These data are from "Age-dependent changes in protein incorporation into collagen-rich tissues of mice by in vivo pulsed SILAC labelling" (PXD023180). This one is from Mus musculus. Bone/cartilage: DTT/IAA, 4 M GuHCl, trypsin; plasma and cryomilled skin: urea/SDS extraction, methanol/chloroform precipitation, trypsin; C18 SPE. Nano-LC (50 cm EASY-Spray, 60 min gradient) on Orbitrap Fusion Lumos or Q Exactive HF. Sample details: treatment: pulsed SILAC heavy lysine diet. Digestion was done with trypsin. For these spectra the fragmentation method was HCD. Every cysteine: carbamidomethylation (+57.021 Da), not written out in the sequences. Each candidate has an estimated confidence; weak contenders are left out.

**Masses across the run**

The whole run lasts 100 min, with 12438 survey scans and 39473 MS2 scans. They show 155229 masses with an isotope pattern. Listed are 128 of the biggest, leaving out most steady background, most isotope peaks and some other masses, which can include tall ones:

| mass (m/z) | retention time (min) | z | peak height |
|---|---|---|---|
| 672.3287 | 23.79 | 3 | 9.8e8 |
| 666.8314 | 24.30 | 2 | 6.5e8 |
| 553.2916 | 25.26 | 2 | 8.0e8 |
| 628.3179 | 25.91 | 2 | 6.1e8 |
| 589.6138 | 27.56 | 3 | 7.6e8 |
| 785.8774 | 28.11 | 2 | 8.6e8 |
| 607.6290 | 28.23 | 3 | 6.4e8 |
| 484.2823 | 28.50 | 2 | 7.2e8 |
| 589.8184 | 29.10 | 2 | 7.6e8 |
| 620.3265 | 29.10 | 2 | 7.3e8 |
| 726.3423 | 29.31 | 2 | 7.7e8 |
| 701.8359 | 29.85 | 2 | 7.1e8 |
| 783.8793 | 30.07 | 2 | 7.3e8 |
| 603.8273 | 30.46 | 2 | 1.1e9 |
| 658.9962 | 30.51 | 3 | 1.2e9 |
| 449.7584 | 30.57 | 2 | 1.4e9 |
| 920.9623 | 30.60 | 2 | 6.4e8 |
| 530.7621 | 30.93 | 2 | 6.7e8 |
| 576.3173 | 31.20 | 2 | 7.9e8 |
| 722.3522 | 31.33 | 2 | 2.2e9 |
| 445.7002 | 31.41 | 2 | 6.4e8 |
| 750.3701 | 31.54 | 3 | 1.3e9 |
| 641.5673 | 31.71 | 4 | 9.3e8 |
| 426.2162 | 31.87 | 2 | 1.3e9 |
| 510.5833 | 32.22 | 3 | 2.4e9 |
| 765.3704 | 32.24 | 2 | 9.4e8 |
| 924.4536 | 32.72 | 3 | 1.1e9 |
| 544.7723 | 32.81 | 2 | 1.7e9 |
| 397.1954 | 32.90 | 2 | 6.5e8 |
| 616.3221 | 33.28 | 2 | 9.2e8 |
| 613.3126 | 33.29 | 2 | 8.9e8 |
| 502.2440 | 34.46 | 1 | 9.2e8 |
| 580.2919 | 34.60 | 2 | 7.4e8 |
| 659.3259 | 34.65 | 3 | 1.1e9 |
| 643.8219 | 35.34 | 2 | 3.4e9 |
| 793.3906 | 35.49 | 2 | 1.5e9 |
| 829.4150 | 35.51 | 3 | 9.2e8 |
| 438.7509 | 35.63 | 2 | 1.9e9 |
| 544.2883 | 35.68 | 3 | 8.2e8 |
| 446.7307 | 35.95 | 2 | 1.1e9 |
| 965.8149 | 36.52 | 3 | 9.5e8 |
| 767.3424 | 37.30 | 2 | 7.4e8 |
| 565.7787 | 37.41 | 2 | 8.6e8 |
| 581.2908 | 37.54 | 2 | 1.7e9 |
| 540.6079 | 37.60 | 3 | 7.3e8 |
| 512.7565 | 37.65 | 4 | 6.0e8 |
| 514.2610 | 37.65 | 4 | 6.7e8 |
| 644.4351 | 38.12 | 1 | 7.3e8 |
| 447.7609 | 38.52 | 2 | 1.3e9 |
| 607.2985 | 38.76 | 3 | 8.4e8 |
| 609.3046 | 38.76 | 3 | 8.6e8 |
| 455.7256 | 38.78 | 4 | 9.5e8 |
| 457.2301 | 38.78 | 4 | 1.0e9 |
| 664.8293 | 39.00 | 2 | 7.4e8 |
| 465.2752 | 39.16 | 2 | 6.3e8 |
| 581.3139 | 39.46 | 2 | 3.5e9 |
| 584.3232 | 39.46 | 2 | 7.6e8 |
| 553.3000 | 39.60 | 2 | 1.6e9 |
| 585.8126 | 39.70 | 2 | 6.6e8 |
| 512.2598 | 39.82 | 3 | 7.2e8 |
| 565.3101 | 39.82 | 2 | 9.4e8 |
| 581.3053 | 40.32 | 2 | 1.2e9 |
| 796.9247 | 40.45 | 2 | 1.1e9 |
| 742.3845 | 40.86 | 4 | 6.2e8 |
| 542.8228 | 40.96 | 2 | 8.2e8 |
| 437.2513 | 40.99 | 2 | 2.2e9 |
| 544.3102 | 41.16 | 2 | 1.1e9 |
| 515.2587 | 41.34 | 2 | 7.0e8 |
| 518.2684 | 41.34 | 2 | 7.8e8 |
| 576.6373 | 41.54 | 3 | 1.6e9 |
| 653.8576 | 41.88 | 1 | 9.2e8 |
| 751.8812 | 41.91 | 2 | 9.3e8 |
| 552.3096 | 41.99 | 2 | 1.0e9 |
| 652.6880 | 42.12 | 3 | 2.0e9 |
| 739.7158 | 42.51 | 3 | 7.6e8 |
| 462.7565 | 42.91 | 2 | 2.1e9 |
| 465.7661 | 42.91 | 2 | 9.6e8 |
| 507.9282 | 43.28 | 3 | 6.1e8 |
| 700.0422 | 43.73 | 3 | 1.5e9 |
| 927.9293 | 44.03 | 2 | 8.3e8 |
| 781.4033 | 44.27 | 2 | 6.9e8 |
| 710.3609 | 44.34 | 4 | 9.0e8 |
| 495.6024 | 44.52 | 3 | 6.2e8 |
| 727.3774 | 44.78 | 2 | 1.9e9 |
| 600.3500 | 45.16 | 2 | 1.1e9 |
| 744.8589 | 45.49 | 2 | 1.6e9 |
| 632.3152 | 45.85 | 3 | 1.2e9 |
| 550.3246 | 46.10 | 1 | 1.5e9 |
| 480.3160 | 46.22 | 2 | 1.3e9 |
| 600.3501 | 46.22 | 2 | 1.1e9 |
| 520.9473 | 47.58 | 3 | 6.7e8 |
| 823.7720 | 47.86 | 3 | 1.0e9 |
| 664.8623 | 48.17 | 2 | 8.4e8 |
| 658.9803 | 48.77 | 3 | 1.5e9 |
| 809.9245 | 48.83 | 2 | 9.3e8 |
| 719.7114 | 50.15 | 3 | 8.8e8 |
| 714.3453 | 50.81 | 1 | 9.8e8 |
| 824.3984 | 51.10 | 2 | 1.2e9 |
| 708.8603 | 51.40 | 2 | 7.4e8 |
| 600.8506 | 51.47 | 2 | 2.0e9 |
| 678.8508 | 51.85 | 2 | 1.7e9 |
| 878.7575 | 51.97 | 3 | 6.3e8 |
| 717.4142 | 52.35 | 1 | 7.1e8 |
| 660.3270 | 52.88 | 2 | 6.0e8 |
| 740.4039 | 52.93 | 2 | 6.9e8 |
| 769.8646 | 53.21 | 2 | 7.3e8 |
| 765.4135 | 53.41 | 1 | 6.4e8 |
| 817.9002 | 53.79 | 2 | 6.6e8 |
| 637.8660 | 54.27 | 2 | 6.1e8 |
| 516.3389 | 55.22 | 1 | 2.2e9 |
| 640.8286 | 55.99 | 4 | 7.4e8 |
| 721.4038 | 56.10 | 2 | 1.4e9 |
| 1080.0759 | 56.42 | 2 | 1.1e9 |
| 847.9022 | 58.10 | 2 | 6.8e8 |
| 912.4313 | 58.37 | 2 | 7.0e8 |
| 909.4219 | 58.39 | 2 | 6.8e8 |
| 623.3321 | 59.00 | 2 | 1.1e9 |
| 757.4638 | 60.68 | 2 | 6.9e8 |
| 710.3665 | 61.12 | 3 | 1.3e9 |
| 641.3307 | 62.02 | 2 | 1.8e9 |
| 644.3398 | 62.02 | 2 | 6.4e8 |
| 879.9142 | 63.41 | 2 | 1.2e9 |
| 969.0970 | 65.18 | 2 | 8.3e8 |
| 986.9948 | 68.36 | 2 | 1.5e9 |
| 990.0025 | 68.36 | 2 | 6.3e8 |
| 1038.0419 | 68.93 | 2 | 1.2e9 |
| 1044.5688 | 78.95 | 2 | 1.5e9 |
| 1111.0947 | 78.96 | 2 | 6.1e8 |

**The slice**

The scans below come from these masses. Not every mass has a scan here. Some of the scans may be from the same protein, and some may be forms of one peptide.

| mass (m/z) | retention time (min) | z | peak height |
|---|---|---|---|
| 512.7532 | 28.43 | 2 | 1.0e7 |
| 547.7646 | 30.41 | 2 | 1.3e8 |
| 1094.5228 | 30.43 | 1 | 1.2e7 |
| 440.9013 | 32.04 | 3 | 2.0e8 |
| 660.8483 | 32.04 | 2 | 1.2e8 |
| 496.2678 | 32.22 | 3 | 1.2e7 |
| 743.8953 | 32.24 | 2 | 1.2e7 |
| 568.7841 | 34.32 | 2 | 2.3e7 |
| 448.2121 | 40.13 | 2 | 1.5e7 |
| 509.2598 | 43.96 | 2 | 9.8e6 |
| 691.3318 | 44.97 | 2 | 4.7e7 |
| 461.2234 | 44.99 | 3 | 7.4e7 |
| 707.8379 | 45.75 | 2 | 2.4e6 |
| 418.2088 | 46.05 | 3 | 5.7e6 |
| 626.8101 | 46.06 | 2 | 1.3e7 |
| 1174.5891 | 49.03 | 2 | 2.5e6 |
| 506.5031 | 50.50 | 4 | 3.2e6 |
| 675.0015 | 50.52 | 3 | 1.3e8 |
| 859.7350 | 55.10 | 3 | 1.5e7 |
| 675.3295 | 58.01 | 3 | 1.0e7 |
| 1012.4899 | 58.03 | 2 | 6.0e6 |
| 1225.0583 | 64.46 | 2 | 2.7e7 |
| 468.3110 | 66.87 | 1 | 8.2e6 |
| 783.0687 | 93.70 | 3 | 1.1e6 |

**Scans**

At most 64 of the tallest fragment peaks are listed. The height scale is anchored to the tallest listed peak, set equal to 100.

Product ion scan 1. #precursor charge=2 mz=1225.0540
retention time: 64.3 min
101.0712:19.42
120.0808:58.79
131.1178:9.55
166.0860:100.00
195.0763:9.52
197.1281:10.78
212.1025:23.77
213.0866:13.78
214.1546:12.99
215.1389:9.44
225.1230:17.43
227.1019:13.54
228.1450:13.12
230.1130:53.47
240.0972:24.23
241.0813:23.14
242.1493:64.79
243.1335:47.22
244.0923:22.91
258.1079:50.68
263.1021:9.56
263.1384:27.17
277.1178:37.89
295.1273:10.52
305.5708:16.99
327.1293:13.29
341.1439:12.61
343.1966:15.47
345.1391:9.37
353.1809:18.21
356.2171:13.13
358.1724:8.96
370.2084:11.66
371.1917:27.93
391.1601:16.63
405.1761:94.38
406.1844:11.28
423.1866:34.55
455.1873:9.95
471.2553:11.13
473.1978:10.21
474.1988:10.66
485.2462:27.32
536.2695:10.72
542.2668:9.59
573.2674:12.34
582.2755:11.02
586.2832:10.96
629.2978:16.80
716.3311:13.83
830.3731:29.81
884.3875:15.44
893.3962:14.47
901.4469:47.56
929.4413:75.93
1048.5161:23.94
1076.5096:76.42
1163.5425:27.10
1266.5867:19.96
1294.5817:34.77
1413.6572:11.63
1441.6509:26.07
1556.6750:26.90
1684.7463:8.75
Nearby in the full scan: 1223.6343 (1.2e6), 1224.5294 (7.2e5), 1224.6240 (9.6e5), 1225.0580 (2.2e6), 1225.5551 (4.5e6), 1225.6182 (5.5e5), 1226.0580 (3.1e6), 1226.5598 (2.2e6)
Assignments: 166.0860 (y1) | 295.1273 (y2) | 423.1866 (y3) | 536.2695 (y4) | 228.1450 (b2) | 485.2462 (b5) | 542.2668 (b6) | 629.2978 (b7) | 716.3311 (b8) | 830.3731 (b9) | 929.4413 (b10) | 1076.5096 (b11) | 1163.5425 (b12) | 582.2755 (b12^2+) | 1294.5817 (b13) | 1441.6509 (b14) | 1556.6750 (b15) | 1684.7463 (b16) | 893.3962 (b17^2+) | 277.1178 (y2-18) | 405.1761 (y3-18) | 573.2674 (b12-18^2+) | 884.3875 (b17-18^2+) | 901.4469 (a10) | 1048.5161 (a11) | 1266.5867 (a13) | 1413.6572 (a14) | 212.1025 (int. QT-18) | 214.1546 (int. QI-28) | 230.1130 (int. QT) | 240.0972 (int. QE-18) | 242.1493 (int. QI) | 244.0923 (int. DQ) | 258.1079 (int. QE) | 263.1021 (int. FD) | 327.1293 (int. DQT-18) | 343.1966 (int. TQI) | 345.1391 (int. DQT) | 353.1809 (int. IQE-18) | 358.1724 (int. QTQ) | 370.2084 (int. QIQ) | 371.1917 (int. IQE) | 391.1601 (int. FDQ) | 471.2553 (int. QTQI) | 473.1978 (int. DQTQ) | 101.0712 (Imm-Q) | 120.0808 (Imm-F)
Sequences that fit:
* RAGAEGSSNVFSMFDQTQIQEF (0.99)

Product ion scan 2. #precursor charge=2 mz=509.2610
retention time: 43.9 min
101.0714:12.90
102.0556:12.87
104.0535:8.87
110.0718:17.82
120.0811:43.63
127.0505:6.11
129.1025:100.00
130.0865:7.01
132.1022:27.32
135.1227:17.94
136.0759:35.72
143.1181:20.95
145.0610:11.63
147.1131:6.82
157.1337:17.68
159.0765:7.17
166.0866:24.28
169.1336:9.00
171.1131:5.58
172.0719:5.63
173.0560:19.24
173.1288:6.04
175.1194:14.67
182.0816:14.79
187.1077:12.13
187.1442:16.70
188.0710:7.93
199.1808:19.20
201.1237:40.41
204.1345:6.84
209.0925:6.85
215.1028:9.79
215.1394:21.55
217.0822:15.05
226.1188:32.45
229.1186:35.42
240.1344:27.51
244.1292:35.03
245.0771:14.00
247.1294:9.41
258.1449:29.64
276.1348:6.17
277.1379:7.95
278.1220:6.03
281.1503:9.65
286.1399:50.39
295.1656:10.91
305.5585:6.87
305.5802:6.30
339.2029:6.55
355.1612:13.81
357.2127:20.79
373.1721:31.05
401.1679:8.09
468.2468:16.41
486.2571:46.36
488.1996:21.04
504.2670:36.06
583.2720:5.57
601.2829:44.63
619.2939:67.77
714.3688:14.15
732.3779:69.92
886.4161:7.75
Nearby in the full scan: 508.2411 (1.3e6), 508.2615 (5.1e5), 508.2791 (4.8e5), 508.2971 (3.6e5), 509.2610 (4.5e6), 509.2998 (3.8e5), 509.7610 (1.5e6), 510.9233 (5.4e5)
Assignments: 132.1022 (y1) | 247.1294 (y2) | 504.2670 (y4) | 619.2939 (y5) | 732.3779 (y6) | 173.0560 (b2) | 286.1399 (b3) | 886.4161 (b8) | 229.1186 (y2-18) | 486.2571 (y4-18) | 601.2829 (y5-18) | 714.3688 (y6-18) | 145.0610 (a2) | 258.1449 (a3) | 355.1612 (int. DKE-18) | 357.2127 (int. IDK) | 373.1721 (int. DKE) | 488.1996 (int. DKED) | 102.0556 (Imm-E)
Sequences that fit:
* DGIIDKEDL (0.99)

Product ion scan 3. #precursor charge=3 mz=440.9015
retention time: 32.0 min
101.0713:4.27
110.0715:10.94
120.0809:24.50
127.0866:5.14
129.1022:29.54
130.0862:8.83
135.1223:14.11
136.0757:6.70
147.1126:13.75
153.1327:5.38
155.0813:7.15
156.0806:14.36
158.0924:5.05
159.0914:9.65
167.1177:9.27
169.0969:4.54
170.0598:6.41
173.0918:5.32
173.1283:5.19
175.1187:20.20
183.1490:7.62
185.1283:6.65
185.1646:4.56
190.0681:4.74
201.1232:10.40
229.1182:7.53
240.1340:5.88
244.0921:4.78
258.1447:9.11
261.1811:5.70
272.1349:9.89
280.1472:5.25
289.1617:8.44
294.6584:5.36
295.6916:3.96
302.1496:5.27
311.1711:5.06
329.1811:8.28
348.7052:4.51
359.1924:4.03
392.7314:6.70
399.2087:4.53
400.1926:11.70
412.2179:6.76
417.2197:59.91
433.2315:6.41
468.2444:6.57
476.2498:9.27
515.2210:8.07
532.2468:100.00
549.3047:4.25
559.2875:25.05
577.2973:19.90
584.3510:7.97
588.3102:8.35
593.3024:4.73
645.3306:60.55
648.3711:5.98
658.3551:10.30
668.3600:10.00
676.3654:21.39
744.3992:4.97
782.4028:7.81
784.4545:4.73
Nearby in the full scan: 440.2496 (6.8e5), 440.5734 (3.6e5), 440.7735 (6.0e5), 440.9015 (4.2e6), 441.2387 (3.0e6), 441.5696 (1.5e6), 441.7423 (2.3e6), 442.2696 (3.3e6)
Assignments: 175.1187 (y1) | 289.1617 (y2) | 417.2197 (y3) | 532.2468 (y4) | 645.3306 (y5) | 744.3992 (y6) | 258.1447 (b2) | 329.1811 (b3) | 476.2498 (b4) | 577.2973 (b5) | 676.3654 (b6) | 158.0924 (y1-17) | 272.1349 (y2-17) | 399.2087 (y3-18) | 400.1926 (y3-17) | 515.2210 (y4-17) | 240.1340 (b2-18) | 311.1711 (b3-18) | 559.2875 (b5-18) | 280.1472 (b5-18^2+) | 658.3551 (b6-18) | 549.3047 (a5) | 648.3711 (a6) | 173.1283 (int. TV-28) | 201.1232 (int. TV) | 229.1182 (int. ID) | 244.0921 (int. DQ) | 101.0713 (Imm-Q) | 120.0809 (Imm-F)
Sequences that fit:
* KEAFTVIDQNR (0.99)

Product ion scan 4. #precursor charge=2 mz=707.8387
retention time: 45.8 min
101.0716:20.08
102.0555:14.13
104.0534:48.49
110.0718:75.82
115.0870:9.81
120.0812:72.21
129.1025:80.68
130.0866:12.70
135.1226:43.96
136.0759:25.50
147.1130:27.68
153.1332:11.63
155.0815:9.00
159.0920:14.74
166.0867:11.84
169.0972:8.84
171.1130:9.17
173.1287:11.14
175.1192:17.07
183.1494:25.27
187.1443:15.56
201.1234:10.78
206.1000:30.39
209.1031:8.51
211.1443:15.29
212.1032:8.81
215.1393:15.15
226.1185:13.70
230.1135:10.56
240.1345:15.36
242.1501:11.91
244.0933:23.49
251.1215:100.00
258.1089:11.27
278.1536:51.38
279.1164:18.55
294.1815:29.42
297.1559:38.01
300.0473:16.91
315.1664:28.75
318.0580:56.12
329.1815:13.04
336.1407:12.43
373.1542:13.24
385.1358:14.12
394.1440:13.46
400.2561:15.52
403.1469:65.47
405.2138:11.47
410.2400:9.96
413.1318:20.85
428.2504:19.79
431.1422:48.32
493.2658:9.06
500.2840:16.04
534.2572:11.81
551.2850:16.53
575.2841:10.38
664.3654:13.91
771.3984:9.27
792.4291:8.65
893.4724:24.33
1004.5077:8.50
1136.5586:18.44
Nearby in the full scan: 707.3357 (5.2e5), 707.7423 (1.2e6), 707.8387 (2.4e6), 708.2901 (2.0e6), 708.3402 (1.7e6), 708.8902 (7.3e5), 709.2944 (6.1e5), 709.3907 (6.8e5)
Assignments: 147.1130 (y1) | 294.1815 (y2) | 551.2850 (y4) | 664.3654 (y5) | 792.4291 (y6) | 893.4724 (y7) | 1136.5586 (y9) | 279.1164 (b2) | 394.1440 (b3) | 129.1025 (y1-18) | 130.0866 (y1-17) | 405.2138 (y3-18) | 534.2572 (y4-17) | 1004.5077 (y8-17) | 251.1215 (a2) | 101.0716 (Imm-Q) | 102.0555 (Imm-E) | 104.0534 (Imm-M) | 120.0812 (Imm-F)
Sequences that fit:
* MFDQTQIQEFK (0.99)

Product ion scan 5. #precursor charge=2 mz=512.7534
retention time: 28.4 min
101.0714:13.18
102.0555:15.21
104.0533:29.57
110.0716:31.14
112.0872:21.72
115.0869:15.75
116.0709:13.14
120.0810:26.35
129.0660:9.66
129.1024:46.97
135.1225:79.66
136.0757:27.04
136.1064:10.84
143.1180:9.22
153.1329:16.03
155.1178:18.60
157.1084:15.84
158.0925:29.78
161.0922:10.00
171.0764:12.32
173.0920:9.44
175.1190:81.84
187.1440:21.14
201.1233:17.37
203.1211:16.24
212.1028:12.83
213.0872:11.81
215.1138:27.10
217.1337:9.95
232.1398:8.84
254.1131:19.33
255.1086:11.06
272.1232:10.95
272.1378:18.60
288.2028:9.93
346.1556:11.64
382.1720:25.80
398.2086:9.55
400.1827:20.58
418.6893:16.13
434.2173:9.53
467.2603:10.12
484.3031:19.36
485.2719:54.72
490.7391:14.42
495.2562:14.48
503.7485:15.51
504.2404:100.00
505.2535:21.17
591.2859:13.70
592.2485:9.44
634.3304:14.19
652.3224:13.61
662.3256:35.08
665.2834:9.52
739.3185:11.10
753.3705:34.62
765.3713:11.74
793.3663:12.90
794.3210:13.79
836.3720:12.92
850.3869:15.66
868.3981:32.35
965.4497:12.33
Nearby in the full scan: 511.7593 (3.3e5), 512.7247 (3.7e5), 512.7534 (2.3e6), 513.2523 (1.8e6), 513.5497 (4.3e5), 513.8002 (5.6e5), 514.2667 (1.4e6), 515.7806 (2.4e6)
Assignments: 175.1190 (y1) | 232.1398 (y2) | 434.2173 (y4) | 505.2535 (y5) | 652.3224 (y6) | 753.3705 (y7) | 868.3981 (y8) | 272.1378 (b2) | 591.2859 (b5) | 662.3256 (b6) | 793.3663 (b7) | 850.3869 (b8) | 157.1084 (y1-18) | 158.0925 (y1-17) | 215.1138 (y2-17) | 346.1556 (y3-17) | 255.1086 (b2-17) | 634.3304 (a6) | 765.3713 (a7) | 503.7485 (p-18^2+) | 504.2404 (p-17^2+) | 104.0533 (Imm-M) | 112.0872 (Imm-R-17) | 120.0810 (Imm-F)
Sequences that fit:
* RDTFAAMGR (0.99)

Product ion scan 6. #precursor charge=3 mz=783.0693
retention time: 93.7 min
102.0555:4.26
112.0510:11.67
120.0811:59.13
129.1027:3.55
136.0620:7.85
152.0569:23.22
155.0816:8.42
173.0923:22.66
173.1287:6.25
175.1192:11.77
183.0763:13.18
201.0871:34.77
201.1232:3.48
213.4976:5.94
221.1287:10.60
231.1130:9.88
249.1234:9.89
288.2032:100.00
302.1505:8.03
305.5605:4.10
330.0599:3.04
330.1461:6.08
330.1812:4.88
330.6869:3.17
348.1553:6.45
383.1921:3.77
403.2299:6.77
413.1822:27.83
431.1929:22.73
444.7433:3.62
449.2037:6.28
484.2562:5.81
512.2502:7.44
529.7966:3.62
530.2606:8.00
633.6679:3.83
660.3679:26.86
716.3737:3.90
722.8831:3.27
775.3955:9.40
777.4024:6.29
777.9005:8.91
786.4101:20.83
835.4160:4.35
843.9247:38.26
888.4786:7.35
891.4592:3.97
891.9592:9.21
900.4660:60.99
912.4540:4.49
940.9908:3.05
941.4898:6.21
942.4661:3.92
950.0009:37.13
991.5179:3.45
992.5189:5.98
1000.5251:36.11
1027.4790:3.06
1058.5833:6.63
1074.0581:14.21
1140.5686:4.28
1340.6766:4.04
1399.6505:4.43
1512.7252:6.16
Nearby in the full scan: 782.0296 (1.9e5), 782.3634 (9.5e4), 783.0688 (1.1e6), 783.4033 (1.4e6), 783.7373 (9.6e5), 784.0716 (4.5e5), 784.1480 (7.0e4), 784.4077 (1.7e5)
Assignments: 175.1192 (y1) | 288.2032 (y2) | 403.2299 (y3) | 660.3679 (y5) | 330.6869 (y5^2+) | 775.3955 (y6) | 888.4786 (y7) | 444.7433 (y7^2+) | 1058.5833 (y9) | 529.7966 (y9^2+) | 786.4101 (y13^2+) | 843.9247 (y14^2+) | 900.4660 (y15^2+) | 950.0009 (y16^2+) | 1000.5251 (y17^2+) | 1074.0581 (y18^2+) | 716.3737 (y18^3+) | 201.0871 (b2) | 348.1553 (b3) | 449.2037 (b4) | 891.4592 (y15-18^2+) | 891.9592 (y15-17^2+) | 940.9908 (y16-18^2+) | 941.4898 (y16-17^2+) | 991.5179 (y17-18^2+) | 183.0763 (b2-18) | 330.1461 (b3-18) | 431.1929 (b4-18) | 530.2606 (b5-18) | 777.9005 (b14-18^2+) | 835.4160 (b15-18^2+) | 102.0555 (a1) | 173.0923 (a2) | 173.1287 (int. TV-28) | 201.1232 (int. TV) | 221.1287 (int. FT-28) | 231.1130 (int. FT-18) | 249.1234 (int. FT) | 120.0811 (Imm-F)
Sequences that fit:
* EAFTVIDQNRDGIIDKEDLR (0.99)

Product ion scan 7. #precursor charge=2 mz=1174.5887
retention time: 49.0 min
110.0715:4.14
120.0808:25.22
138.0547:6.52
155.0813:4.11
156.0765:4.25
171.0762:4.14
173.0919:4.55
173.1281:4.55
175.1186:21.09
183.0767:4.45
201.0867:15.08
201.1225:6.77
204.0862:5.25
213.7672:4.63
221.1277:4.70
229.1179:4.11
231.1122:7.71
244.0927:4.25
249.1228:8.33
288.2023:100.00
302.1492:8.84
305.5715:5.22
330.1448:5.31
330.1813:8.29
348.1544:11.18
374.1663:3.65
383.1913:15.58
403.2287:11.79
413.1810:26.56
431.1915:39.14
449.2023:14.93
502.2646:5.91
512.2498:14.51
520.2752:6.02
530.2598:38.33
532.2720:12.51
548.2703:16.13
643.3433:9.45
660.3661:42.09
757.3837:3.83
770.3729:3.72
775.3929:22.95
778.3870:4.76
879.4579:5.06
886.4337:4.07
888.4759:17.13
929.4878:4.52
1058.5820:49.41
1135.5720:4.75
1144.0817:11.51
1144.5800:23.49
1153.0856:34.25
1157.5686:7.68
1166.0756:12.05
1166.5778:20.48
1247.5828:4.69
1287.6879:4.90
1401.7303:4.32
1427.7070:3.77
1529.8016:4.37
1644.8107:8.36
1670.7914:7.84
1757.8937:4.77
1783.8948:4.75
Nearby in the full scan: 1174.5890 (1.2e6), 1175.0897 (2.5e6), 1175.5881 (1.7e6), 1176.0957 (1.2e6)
Compared with scan 6, this peptide measures about 0.98 Da heavier. Shared peaks include that scan's b4, y1, y2, y3, y5, y6, y7 and y9.
Assignments: 175.1186 (y1) | 288.2023 (y2) | 403.2287 (y3) | 532.2720 (y4) | 660.3661 (y5) | 775.3929 (y6) | 888.4759 (y7) | 1058.5820 (y9) | 201.0867 (b2) | 348.1544 (b3) | 449.2023 (b4) | 548.2703 (b5) | 757.3837 (y6-18) | 1427.7070 (y12-17) | 183.0767 (b2-18) | 330.1448 (b3-18) | 431.1915 (b4-18) | 530.2598 (b5-18) | 643.3433 (b6-18) | 886.4337 (b8-18) | 778.3870 (b14-18^2+) | 1670.7914 (b15-18) | 173.0919 (a2) | 520.2752 (a5) | 1166.0756 (p-17^2+) | 173.1281 (int. TV-28) | 201.1225 (int. TV) | 221.1277 (int. FT-28) | 229.1179 (int. ID) | 231.1122 (int. FT-18) | 244.0927 (int. DQ) | 249.1228 (int. FT) | 120.0808 (Imm-F) | 1166.5778 (p-17^2+ isotope)
Sequences that fit:
* EAFTVIDQNR(+0.98)DGIIDKEDLR (0.95)

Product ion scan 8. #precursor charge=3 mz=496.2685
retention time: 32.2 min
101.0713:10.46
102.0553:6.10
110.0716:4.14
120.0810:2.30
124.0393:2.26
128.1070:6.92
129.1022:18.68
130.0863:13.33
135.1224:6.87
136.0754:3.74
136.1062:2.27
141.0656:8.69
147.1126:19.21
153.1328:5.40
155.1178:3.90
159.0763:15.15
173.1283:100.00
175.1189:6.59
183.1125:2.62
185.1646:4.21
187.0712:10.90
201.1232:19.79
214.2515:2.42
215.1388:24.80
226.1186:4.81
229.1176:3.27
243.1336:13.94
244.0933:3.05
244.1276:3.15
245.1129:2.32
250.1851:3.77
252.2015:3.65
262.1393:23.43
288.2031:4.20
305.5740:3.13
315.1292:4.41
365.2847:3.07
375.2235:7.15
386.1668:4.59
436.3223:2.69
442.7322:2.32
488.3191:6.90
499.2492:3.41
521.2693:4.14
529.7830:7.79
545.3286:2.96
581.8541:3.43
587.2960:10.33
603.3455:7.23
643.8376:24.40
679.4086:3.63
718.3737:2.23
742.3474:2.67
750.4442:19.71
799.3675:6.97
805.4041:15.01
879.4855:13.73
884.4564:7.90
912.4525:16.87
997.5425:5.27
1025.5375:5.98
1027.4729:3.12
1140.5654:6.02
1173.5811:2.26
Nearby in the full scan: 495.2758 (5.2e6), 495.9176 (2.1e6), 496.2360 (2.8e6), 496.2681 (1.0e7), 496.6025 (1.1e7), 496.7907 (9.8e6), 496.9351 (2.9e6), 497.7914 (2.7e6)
Assignments: 147.1126 (y1) | 262.1393 (y2) | 375.2235 (y3) | 545.3286 (y5) | 529.7830 (y9^2+) | 1173.5811 (y10) | 587.2960 (y10^2+) | 643.8376 (y11^2+) | 201.1232 (b2) | 129.1022 (y1-18) | 130.0863 (y1-17) | 244.1276 (y2-18) | 245.1129 (y2-17) | 521.2693 (y9-17^2+) | 183.1125 (b2-18) | 173.1283 (a2) | 229.1176 (int. ID) | 244.0933 (int. DQ) | 101.0713 (Imm-Q)
Sequences that fit:
* TVIDQNRDGIIDK (0.99)

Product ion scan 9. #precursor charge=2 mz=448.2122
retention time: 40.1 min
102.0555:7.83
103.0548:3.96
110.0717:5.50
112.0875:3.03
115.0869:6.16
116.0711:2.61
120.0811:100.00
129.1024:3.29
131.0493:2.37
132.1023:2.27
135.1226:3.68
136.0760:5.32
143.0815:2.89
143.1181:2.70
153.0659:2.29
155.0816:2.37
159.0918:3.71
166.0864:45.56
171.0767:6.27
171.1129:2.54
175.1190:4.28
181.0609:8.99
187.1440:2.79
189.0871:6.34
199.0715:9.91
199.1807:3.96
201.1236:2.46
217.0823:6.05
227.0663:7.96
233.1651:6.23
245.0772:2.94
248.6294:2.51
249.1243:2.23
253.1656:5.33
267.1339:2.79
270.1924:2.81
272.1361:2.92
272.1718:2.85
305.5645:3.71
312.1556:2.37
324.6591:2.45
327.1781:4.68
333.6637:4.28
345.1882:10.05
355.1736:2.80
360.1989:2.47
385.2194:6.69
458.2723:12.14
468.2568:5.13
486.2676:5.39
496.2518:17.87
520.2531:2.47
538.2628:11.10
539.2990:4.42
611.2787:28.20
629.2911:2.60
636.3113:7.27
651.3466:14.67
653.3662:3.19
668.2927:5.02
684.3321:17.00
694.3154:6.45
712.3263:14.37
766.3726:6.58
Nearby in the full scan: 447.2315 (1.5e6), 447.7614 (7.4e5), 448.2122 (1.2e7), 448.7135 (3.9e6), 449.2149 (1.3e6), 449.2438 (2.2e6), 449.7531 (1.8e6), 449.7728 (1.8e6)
Assignments: 166.0864 (y1) | 267.1339 (y2) | 538.2628 (y4) | 651.3466 (y5) | 766.3726 (y6) | 245.0772 (b2) | 629.2911 (b5) | 249.1243 (y2-18) | 520.2531 (y4-18) | 227.0663 (b2-18) | 496.2518 (b4-18) | 248.6294 (b4-18^2+) | 611.2787 (b5-18) | 712.3263 (b6-18) | 102.0555 (a1) | 217.0823 (a2) | 270.1924 (int. LR) | 272.1361 (int. RD) | 385.2194 (int. DLR) | 486.2676 (int. LRDT) | 112.0875 (Imm-R-17) | 120.0811 (Imm-F)
Sequences that fit:
* EDLRDTF (0.98)

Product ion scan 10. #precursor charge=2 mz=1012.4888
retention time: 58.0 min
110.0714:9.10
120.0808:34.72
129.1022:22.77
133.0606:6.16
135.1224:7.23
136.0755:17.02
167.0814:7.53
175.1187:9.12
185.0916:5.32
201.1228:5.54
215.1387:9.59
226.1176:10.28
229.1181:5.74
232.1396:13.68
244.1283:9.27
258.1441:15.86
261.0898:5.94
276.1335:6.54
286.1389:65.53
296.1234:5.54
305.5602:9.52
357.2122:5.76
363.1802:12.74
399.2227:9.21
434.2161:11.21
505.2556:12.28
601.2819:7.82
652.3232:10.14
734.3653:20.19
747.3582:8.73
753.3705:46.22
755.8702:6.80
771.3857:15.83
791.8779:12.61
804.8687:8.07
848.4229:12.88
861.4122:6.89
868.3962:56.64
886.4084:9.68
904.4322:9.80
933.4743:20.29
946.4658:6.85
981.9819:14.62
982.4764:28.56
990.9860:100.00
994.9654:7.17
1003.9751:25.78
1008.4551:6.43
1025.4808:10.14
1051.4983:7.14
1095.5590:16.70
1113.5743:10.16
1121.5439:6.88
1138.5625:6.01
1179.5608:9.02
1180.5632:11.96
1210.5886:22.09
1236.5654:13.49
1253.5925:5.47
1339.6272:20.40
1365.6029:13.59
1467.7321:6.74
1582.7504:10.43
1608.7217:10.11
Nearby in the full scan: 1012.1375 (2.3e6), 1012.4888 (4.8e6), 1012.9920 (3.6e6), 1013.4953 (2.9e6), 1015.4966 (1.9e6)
Against scan 5, this peptide measures about 999.47 Da heavier. The peaks in common include that scan's y1, y2, y4, y5, y6, y7 and y8.
Assignments: 175.1187 (y1) | 232.1396 (y2) | 363.1802 (y3) | 434.2161 (y4) | 505.2556 (y5) | 652.3232 (y6) | 753.3705 (y7) | 868.3962 (y8) | 1025.4808 (y9) | 1138.5625 (y10) | 1253.5925 (y11) | 755.8702 (y13^2+) | 286.1389 (b3) | 399.2227 (b4) | 771.3857 (b7) | 886.4084 (b8) | 1008.4551 (y9-17) | 1121.5439 (y10-17) | 1236.5654 (y11-17) | 1365.6029 (y12-17) | 747.3582 (y13-17^2+) | 1608.7217 (y14-17) | 804.8687 (y14-17^2+) | 861.4122 (y15-17^2+) | 946.4658 (y17-17^2+) | 982.4764 (b9-17) | 258.1441 (a3) | 1003.9751 (p-17^2+) | 201.1228 (int. ID-28) | 229.1181 (int. ID) | 244.1283 (int. DK) | 357.2122 (int. IDK) | 120.0808 (Imm-F)
Sequences that fit:
* DGIIDKEDLR(+0.98)DTFAAMGR (0.90)

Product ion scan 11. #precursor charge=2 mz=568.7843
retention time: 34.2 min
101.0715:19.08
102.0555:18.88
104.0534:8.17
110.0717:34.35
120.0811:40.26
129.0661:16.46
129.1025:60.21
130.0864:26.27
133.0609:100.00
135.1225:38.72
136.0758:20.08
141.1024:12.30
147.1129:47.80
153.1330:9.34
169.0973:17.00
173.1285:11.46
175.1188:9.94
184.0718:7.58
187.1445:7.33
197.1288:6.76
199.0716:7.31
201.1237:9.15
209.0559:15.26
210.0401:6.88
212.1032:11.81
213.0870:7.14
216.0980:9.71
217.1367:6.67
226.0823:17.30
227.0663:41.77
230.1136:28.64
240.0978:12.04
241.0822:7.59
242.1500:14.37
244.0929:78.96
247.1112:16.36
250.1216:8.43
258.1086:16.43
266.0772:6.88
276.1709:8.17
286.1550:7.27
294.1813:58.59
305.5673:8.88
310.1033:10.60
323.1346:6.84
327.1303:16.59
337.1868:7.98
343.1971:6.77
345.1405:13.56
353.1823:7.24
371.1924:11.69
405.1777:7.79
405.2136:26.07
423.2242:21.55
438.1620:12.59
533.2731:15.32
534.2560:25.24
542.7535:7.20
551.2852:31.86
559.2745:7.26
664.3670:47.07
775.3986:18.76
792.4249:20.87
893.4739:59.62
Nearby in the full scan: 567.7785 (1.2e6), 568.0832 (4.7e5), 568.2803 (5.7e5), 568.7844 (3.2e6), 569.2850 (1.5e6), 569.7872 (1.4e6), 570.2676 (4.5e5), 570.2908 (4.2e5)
Compared with scan 4, the neutral mass is about 278.11 Da lighter. Recurring here: scan 4's y1, y2, y4, y5, y6 and y7.
Assignments: 147.1129 (y1) | 294.1813 (y2) | 423.2242 (y3) | 551.2852 (y4) | 664.3670 (y5) | 792.4249 (y6) | 893.4739 (y7) | 244.0929 (b2) | 345.1405 (b3) | 129.1025 (y1-18) | 130.0864 (y1-17) | 276.1709 (y2-18) | 405.2136 (y3-18) | 533.2731 (y4-18) | 534.2560 (y4-17) | 775.3986 (y6-17) | 226.0823 (b2-18) | 227.0663 (b2-17) | 327.1303 (b3-18) | 216.0980 (a2) | 212.1032 (int. QT-18) | 230.1136 (int. QT) | 240.0978 (int. QE-18) | 242.1500 (int. QI) | 258.1086 (int. QE) | 343.1971 (int. TQI) | 353.1823 (int. IQE-18) | 371.1924 (int. IQE) | 405.1777 (int. QEF) | 101.0715 (Imm-Q) | 102.0555 (Imm-E) | 120.0811 (Imm-F)
Sequences that fit:
* DQTQIQEFK (0.99)

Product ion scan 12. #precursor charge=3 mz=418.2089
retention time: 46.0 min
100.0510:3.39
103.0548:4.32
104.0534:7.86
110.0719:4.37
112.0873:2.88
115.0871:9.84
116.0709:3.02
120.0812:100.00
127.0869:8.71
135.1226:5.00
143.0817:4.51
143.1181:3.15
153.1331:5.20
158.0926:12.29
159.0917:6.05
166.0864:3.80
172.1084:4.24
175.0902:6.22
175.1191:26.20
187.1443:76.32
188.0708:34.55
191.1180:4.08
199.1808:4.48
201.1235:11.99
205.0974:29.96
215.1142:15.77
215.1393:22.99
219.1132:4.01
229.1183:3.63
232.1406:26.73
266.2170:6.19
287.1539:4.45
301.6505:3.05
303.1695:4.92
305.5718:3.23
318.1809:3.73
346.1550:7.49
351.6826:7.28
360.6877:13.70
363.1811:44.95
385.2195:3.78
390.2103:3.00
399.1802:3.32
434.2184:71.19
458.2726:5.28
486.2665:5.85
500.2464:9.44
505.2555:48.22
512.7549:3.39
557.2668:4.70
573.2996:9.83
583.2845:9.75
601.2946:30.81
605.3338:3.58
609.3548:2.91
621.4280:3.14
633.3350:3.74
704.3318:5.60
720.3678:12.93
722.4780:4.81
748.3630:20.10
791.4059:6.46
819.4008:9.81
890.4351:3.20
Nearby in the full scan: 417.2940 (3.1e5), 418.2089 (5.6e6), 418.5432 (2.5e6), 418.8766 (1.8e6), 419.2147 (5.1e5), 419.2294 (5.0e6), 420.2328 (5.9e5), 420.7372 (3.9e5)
Compared with scan 5, this peptide measures about 228.11 Da heavier. Shared peaks include that scan's y1, y2, y4 and y5. Moved by the same mass: scan 5's b2 to 500.2464 (b4 here), b5 to 819.4008 (b7 here), b6 to 890.4351 (b8 here).
Assignments: 175.1191 (y1) | 232.1406 (y2) | 363.1811 (y3) | 434.2184 (y4) | 505.2555 (y5) | 512.7549 (y9^2+) | 229.1183 (b2) | 385.2195 (b3) | 500.2464 (b4) | 601.2946 (b5) | 748.3630 (b6) | 819.4008 (b7) | 890.4351 (b8) | 158.0926 (y1-17) | 215.1142 (y2-17) | 346.1550 (y3-17) | 583.2845 (b5-18) | 201.1235 (a2) | 573.2996 (a5) | 720.3678 (a6) | 791.4059 (a7) | 115.0871 (int. AA-28) | 143.0817 (int. AA) | 191.1180 (int. FA-28) | 219.1132 (int. FA) | 486.2665 (int. LRDT) | 104.0534 (Imm-M) | 112.0873 (Imm-R-17) | 120.0812 (Imm-F)
Sequences that fit:
* DLRDTFAAMGR (0.99)

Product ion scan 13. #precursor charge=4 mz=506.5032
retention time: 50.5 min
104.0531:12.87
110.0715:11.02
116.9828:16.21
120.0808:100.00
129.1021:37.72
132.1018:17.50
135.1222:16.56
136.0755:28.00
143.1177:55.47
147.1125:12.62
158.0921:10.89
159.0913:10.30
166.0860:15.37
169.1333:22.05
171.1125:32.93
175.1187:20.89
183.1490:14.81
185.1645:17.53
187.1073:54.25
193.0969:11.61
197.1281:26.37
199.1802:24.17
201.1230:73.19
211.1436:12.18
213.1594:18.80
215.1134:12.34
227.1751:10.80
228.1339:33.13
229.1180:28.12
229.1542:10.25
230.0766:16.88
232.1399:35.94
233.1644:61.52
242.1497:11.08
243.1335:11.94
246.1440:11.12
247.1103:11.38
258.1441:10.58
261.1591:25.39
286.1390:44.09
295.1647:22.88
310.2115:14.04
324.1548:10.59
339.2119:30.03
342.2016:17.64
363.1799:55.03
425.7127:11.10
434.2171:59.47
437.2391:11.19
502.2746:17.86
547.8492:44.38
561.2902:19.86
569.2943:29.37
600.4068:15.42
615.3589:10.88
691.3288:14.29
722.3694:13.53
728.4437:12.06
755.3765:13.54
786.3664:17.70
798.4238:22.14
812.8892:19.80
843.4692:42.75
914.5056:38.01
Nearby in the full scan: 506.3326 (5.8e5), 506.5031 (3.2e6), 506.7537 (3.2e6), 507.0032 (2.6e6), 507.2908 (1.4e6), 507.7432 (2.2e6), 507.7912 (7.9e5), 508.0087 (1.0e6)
Compared with scan 10, this peptide measures about 0.98 Da lighter. Shared peaks include scan 10's b3, y1, y2, y3 and y4. Moved by the same mass, divided by the ion's charge: scan 10's y13^2+ to 755.3765.
Assignments: 175.1187 (y1) | 232.1399 (y2) | 363.1799 (y3) | 434.2171 (y4) | 569.2943 (y10^2+) | 691.3288 (y12^2+) | 755.3765 (y13^2+) | 812.8892 (y14^2+) | 286.1390 (b3) | 158.0921 (y1-17) | 215.1134 (y2-17) | 258.1441 (a3) | 342.2016 (int. IID) | 104.0531 (Imm-M) | 120.0808 (Imm-F)
Sequences that fit:
* DGIIDKEDLRDTFAAMGR (0.99)

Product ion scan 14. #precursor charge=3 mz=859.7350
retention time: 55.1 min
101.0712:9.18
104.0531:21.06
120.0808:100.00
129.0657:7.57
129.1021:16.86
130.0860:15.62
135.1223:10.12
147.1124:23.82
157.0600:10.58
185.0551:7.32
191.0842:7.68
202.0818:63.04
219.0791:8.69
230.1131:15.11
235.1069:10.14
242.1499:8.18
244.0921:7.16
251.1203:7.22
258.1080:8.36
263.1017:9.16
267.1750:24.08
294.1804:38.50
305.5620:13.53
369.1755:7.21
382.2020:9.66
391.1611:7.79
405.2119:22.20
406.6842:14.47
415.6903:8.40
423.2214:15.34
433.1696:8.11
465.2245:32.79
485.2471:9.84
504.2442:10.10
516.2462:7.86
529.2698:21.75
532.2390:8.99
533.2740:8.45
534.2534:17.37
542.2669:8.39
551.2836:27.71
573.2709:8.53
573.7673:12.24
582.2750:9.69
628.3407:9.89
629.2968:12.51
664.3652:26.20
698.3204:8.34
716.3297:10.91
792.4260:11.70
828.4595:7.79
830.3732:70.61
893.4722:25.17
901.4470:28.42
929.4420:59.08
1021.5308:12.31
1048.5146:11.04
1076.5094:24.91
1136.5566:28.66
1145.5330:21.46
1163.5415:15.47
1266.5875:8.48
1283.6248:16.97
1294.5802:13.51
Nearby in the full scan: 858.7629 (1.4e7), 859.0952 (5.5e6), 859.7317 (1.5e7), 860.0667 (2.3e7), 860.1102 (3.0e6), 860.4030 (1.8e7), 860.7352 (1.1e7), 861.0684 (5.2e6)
Relative to scan 1, this peptide measures about 128.09 Da heavier. Recurring here: scan 1's b7, b8, b9, b10, b11, b12, b12^2+ and b13. Moved by the same mass: that scan's y1 to 294.1804 (y2 here), y2 to 423.2214 (y3 here), y3 to 551.2836 (y4 here), y4 to 664.3652 (y5 here).
Assignments: 147.1124 (y1) | 294.1804 (y2) | 423.2214 (y3) | 551.2836 (y4) | 664.3652 (y5) | 792.4260 (y6) | 893.4722 (y7) | 1021.5308 (y8) | 1136.5566 (y9) | 1283.6248 (y10) | 485.2471 (b5) | 542.2669 (b6) | 629.2968 (b7) | 716.3297 (b8) | 830.3732 (b9) | 415.6903 (b9^2+) | 929.4420 (b10) | 465.2245 (b10^2+) | 1076.5094 (b11) | 1163.5415 (b12) | 582.2750 (b12^2+) | 1294.5802 (b13) | 129.1021 (y1-18) | 130.0860 (y1-17) | 405.2119 (y3-18) | 533.2740 (y4-18) | 534.2534 (y4-17) | 1266.5875 (y10-17) | 698.3204 (b8-18) | 406.6842 (b9-18^2+) | 1145.5330 (b12-18) | 573.2709 (b12-18^2+) | 573.7673 (b12-17^2+) | 901.4470 (a10) | 1048.5146 (a11) | 129.0657 (int. AG) | 191.0842 (int. SM-28) | 202.0818 (int. SN) | 219.0791 (int. SM) | 230.1131 (int. QT) | 235.1069 (int. FS) | 242.1499 (int. QI) | 244.0921 (int. DQ) | 258.1080 (int. QE) | 263.1017 (int. FD) | 391.1611 (int. FDQ) | 101.0712 (Imm-Q) | 104.0531 (Imm-M) | 120.0808 (Imm-F)
Sequences that fit:
* RAGAEGSSNVFSMFDQTQIQEFK (0.90)

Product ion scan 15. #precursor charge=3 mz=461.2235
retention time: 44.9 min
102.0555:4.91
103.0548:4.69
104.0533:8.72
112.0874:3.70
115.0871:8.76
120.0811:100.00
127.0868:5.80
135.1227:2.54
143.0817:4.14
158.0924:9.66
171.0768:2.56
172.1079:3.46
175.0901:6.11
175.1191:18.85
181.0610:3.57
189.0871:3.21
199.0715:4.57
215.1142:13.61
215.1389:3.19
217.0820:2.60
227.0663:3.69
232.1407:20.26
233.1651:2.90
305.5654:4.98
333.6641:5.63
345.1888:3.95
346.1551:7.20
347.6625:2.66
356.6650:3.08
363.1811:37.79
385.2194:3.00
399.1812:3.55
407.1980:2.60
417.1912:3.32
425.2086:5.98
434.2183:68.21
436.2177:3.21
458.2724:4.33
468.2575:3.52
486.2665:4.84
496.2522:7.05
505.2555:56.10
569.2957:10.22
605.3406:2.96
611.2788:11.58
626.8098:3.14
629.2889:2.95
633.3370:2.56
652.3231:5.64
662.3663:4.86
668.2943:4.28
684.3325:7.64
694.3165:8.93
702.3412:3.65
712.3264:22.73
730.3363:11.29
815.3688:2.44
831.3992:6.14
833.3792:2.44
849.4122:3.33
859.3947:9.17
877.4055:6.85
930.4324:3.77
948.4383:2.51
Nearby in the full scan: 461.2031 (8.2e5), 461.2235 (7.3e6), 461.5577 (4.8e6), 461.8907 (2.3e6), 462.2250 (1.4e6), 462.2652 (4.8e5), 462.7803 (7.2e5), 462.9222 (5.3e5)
Relative to scan 12, this peptide measures about 129.04 Da heavier. Recurring here: scan 12's y1, y2, y3, y4 and y5. Moved by the same mass: scan 12's b4 to 629.2889 (b5 here), b5 to 730.3363 (b6 here), b6 to 877.4055 (b7 here), b7 to 948.4383 (b8 here).
Assignments: 175.1191 (y1) | 232.1407 (y2) | 363.1811 (y3) | 434.2183 (y4) | 505.2555 (y5) | 652.3231 (y6) | 569.2957 (y10^2+) | 626.8098 (y11^2+) | 629.2889 (b5) | 730.3363 (b6) | 877.4055 (b7) | 948.4383 (b8) | 158.0924 (y1-17) | 215.1142 (y2-17) | 346.1551 (y3-17) | 417.1912 (y4-17) | 227.0663 (b2-18) | 496.2522 (b4-18) | 611.2788 (b5-18) | 712.3264 (b6-18) | 356.6650 (b6-18^2+) | 859.3947 (b7-18) | 930.4324 (b8-18) | 102.0555 (a1) | 217.0820 (a2) | 702.3412 (a6) | 849.4122 (a7) | 115.0871 (int. AA-28) | 143.0817 (int. AA) | 385.2194 (int. DLR) | 486.2665 (int. LRDT) | 104.0533 (Imm-M) | 112.0874 (Imm-R-17) | 120.0811 (Imm-F)
Sequences that fit:
* EDLRDTFAAMGR (0.99)

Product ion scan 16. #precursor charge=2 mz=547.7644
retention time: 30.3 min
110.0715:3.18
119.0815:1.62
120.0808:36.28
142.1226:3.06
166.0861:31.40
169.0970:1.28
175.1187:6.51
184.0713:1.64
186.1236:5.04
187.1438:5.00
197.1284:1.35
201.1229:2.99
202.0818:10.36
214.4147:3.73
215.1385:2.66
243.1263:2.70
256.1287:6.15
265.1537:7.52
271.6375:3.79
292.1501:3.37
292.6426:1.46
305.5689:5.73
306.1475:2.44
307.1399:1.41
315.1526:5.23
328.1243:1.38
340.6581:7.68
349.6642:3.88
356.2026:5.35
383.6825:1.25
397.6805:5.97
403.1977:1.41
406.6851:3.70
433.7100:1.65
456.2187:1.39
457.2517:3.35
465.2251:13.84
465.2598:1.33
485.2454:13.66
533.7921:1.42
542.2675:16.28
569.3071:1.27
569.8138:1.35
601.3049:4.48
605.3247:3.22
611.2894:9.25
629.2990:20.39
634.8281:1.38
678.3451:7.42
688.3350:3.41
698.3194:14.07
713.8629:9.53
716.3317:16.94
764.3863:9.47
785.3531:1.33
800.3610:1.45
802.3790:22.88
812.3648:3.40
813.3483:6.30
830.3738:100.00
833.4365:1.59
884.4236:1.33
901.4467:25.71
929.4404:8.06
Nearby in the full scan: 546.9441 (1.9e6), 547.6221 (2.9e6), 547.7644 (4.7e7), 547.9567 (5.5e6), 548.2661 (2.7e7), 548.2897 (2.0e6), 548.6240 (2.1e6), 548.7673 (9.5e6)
Relative to scan 1, this peptide measures about 1354.58 Da lighter. Recurring here: scan 1's b5, b6, b7, b8, b9, b10 and y1.
Assignments: 166.0861 (y1) | 265.1537 (y2) | 356.2026 (b4) | 485.2454 (b5) | 243.1263 (b5^2+) | 542.2675 (b6) | 271.6375 (b6^2+) | 629.2990 (b7) | 315.1526 (b7^2+) | 716.3317 (b8) | 830.3738 (b9) | 929.4404 (b10) | 465.2251 (b10^2+) | 611.2894 (b7-18) | 306.1475 (b7-18^2+) | 698.3194 (b8-18) | 349.6642 (b8-18^2+) | 812.3648 (b9-18) | 813.3483 (b9-17) | 406.6851 (b9-18^2+) | 456.2187 (b10-18^2+) | 457.2517 (a5) | 601.3049 (a7) | 688.3350 (a8) | 802.3790 (a9) | 901.4467 (a10) | 184.0713 (int. SN-18) | 202.0818 (int. SN) | 120.0808 (Imm-F)
Sequences that fit:
* RAGAEGSSNVF (0.99)

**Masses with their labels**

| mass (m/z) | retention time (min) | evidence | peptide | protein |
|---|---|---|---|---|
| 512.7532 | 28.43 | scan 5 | RDTFAAMGR | Myl11 |
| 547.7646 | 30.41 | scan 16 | RAGAEGSSNVF | Myl11 |
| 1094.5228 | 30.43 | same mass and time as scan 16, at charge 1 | RAGAEGSSNVF | Myl11 |
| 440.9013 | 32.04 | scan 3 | KEAFTVIDQNR | Myl11 |
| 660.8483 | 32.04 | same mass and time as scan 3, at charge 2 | KEAFTVIDQNR | Myl11 |
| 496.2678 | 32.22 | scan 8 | TVIDQNRDGIIDK | Myl11 |
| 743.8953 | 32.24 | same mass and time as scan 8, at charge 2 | TVIDQNRDGIIDK | Myl11 |
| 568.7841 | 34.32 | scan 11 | DQTQIQEFK | Myl11 |
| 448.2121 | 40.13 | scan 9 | EDLRDTF | Myl11 (or a close relative) |
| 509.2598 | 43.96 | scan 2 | DGIIDKEDL | Myl11 |
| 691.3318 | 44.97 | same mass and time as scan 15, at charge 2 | EDLRDTFAAMGR | Myl11 |
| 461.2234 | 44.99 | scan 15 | EDLRDTFAAMGR | Myl11 |
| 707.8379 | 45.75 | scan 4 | MFDQTQIQEFK | Myl11 |
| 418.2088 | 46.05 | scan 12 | DLRDTFAAMGR | Myl11 |
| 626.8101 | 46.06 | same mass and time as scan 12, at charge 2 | DLRDTFAAMGR | Myl11 |
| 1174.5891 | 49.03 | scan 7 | EAFTVIDQNR(+0.98)DGIIDKEDLR | Myl11 |
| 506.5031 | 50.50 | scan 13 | DGIIDKEDLRDTFAAMGR | Myl11 |
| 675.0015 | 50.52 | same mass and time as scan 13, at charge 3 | DGIIDKEDLRDTFAAMGR | Myl11 |
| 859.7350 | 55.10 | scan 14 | RAGAEGSSNVFSMFDQTQIQEFK | Myl11 |
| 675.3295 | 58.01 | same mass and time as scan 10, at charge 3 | DGIIDKEDLR(+0.98)DTFAAMGR | Myl11 |
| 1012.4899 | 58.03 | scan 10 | DGIIDKEDLR(+0.98)DTFAAMGR | Myl11 |
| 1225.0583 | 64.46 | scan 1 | RAGAEGSSNVFSMFDQTQIQEF | Myl11 |
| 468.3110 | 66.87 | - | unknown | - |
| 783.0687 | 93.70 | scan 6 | EAFTVIDQNRDGIIDKEDLR | Myl11 |

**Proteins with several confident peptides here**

- Scans 1, 2, 3, 4, 5, 6, 7, 8, 9, 10, 11, 12, 13, 14, 15 and 16: 14 peptides of Myosin regulatory light chain 11 (Myl11, P97457). These scans cover residues 9-59 of its 169 residues. 1 of the peptides could also come from a close relative.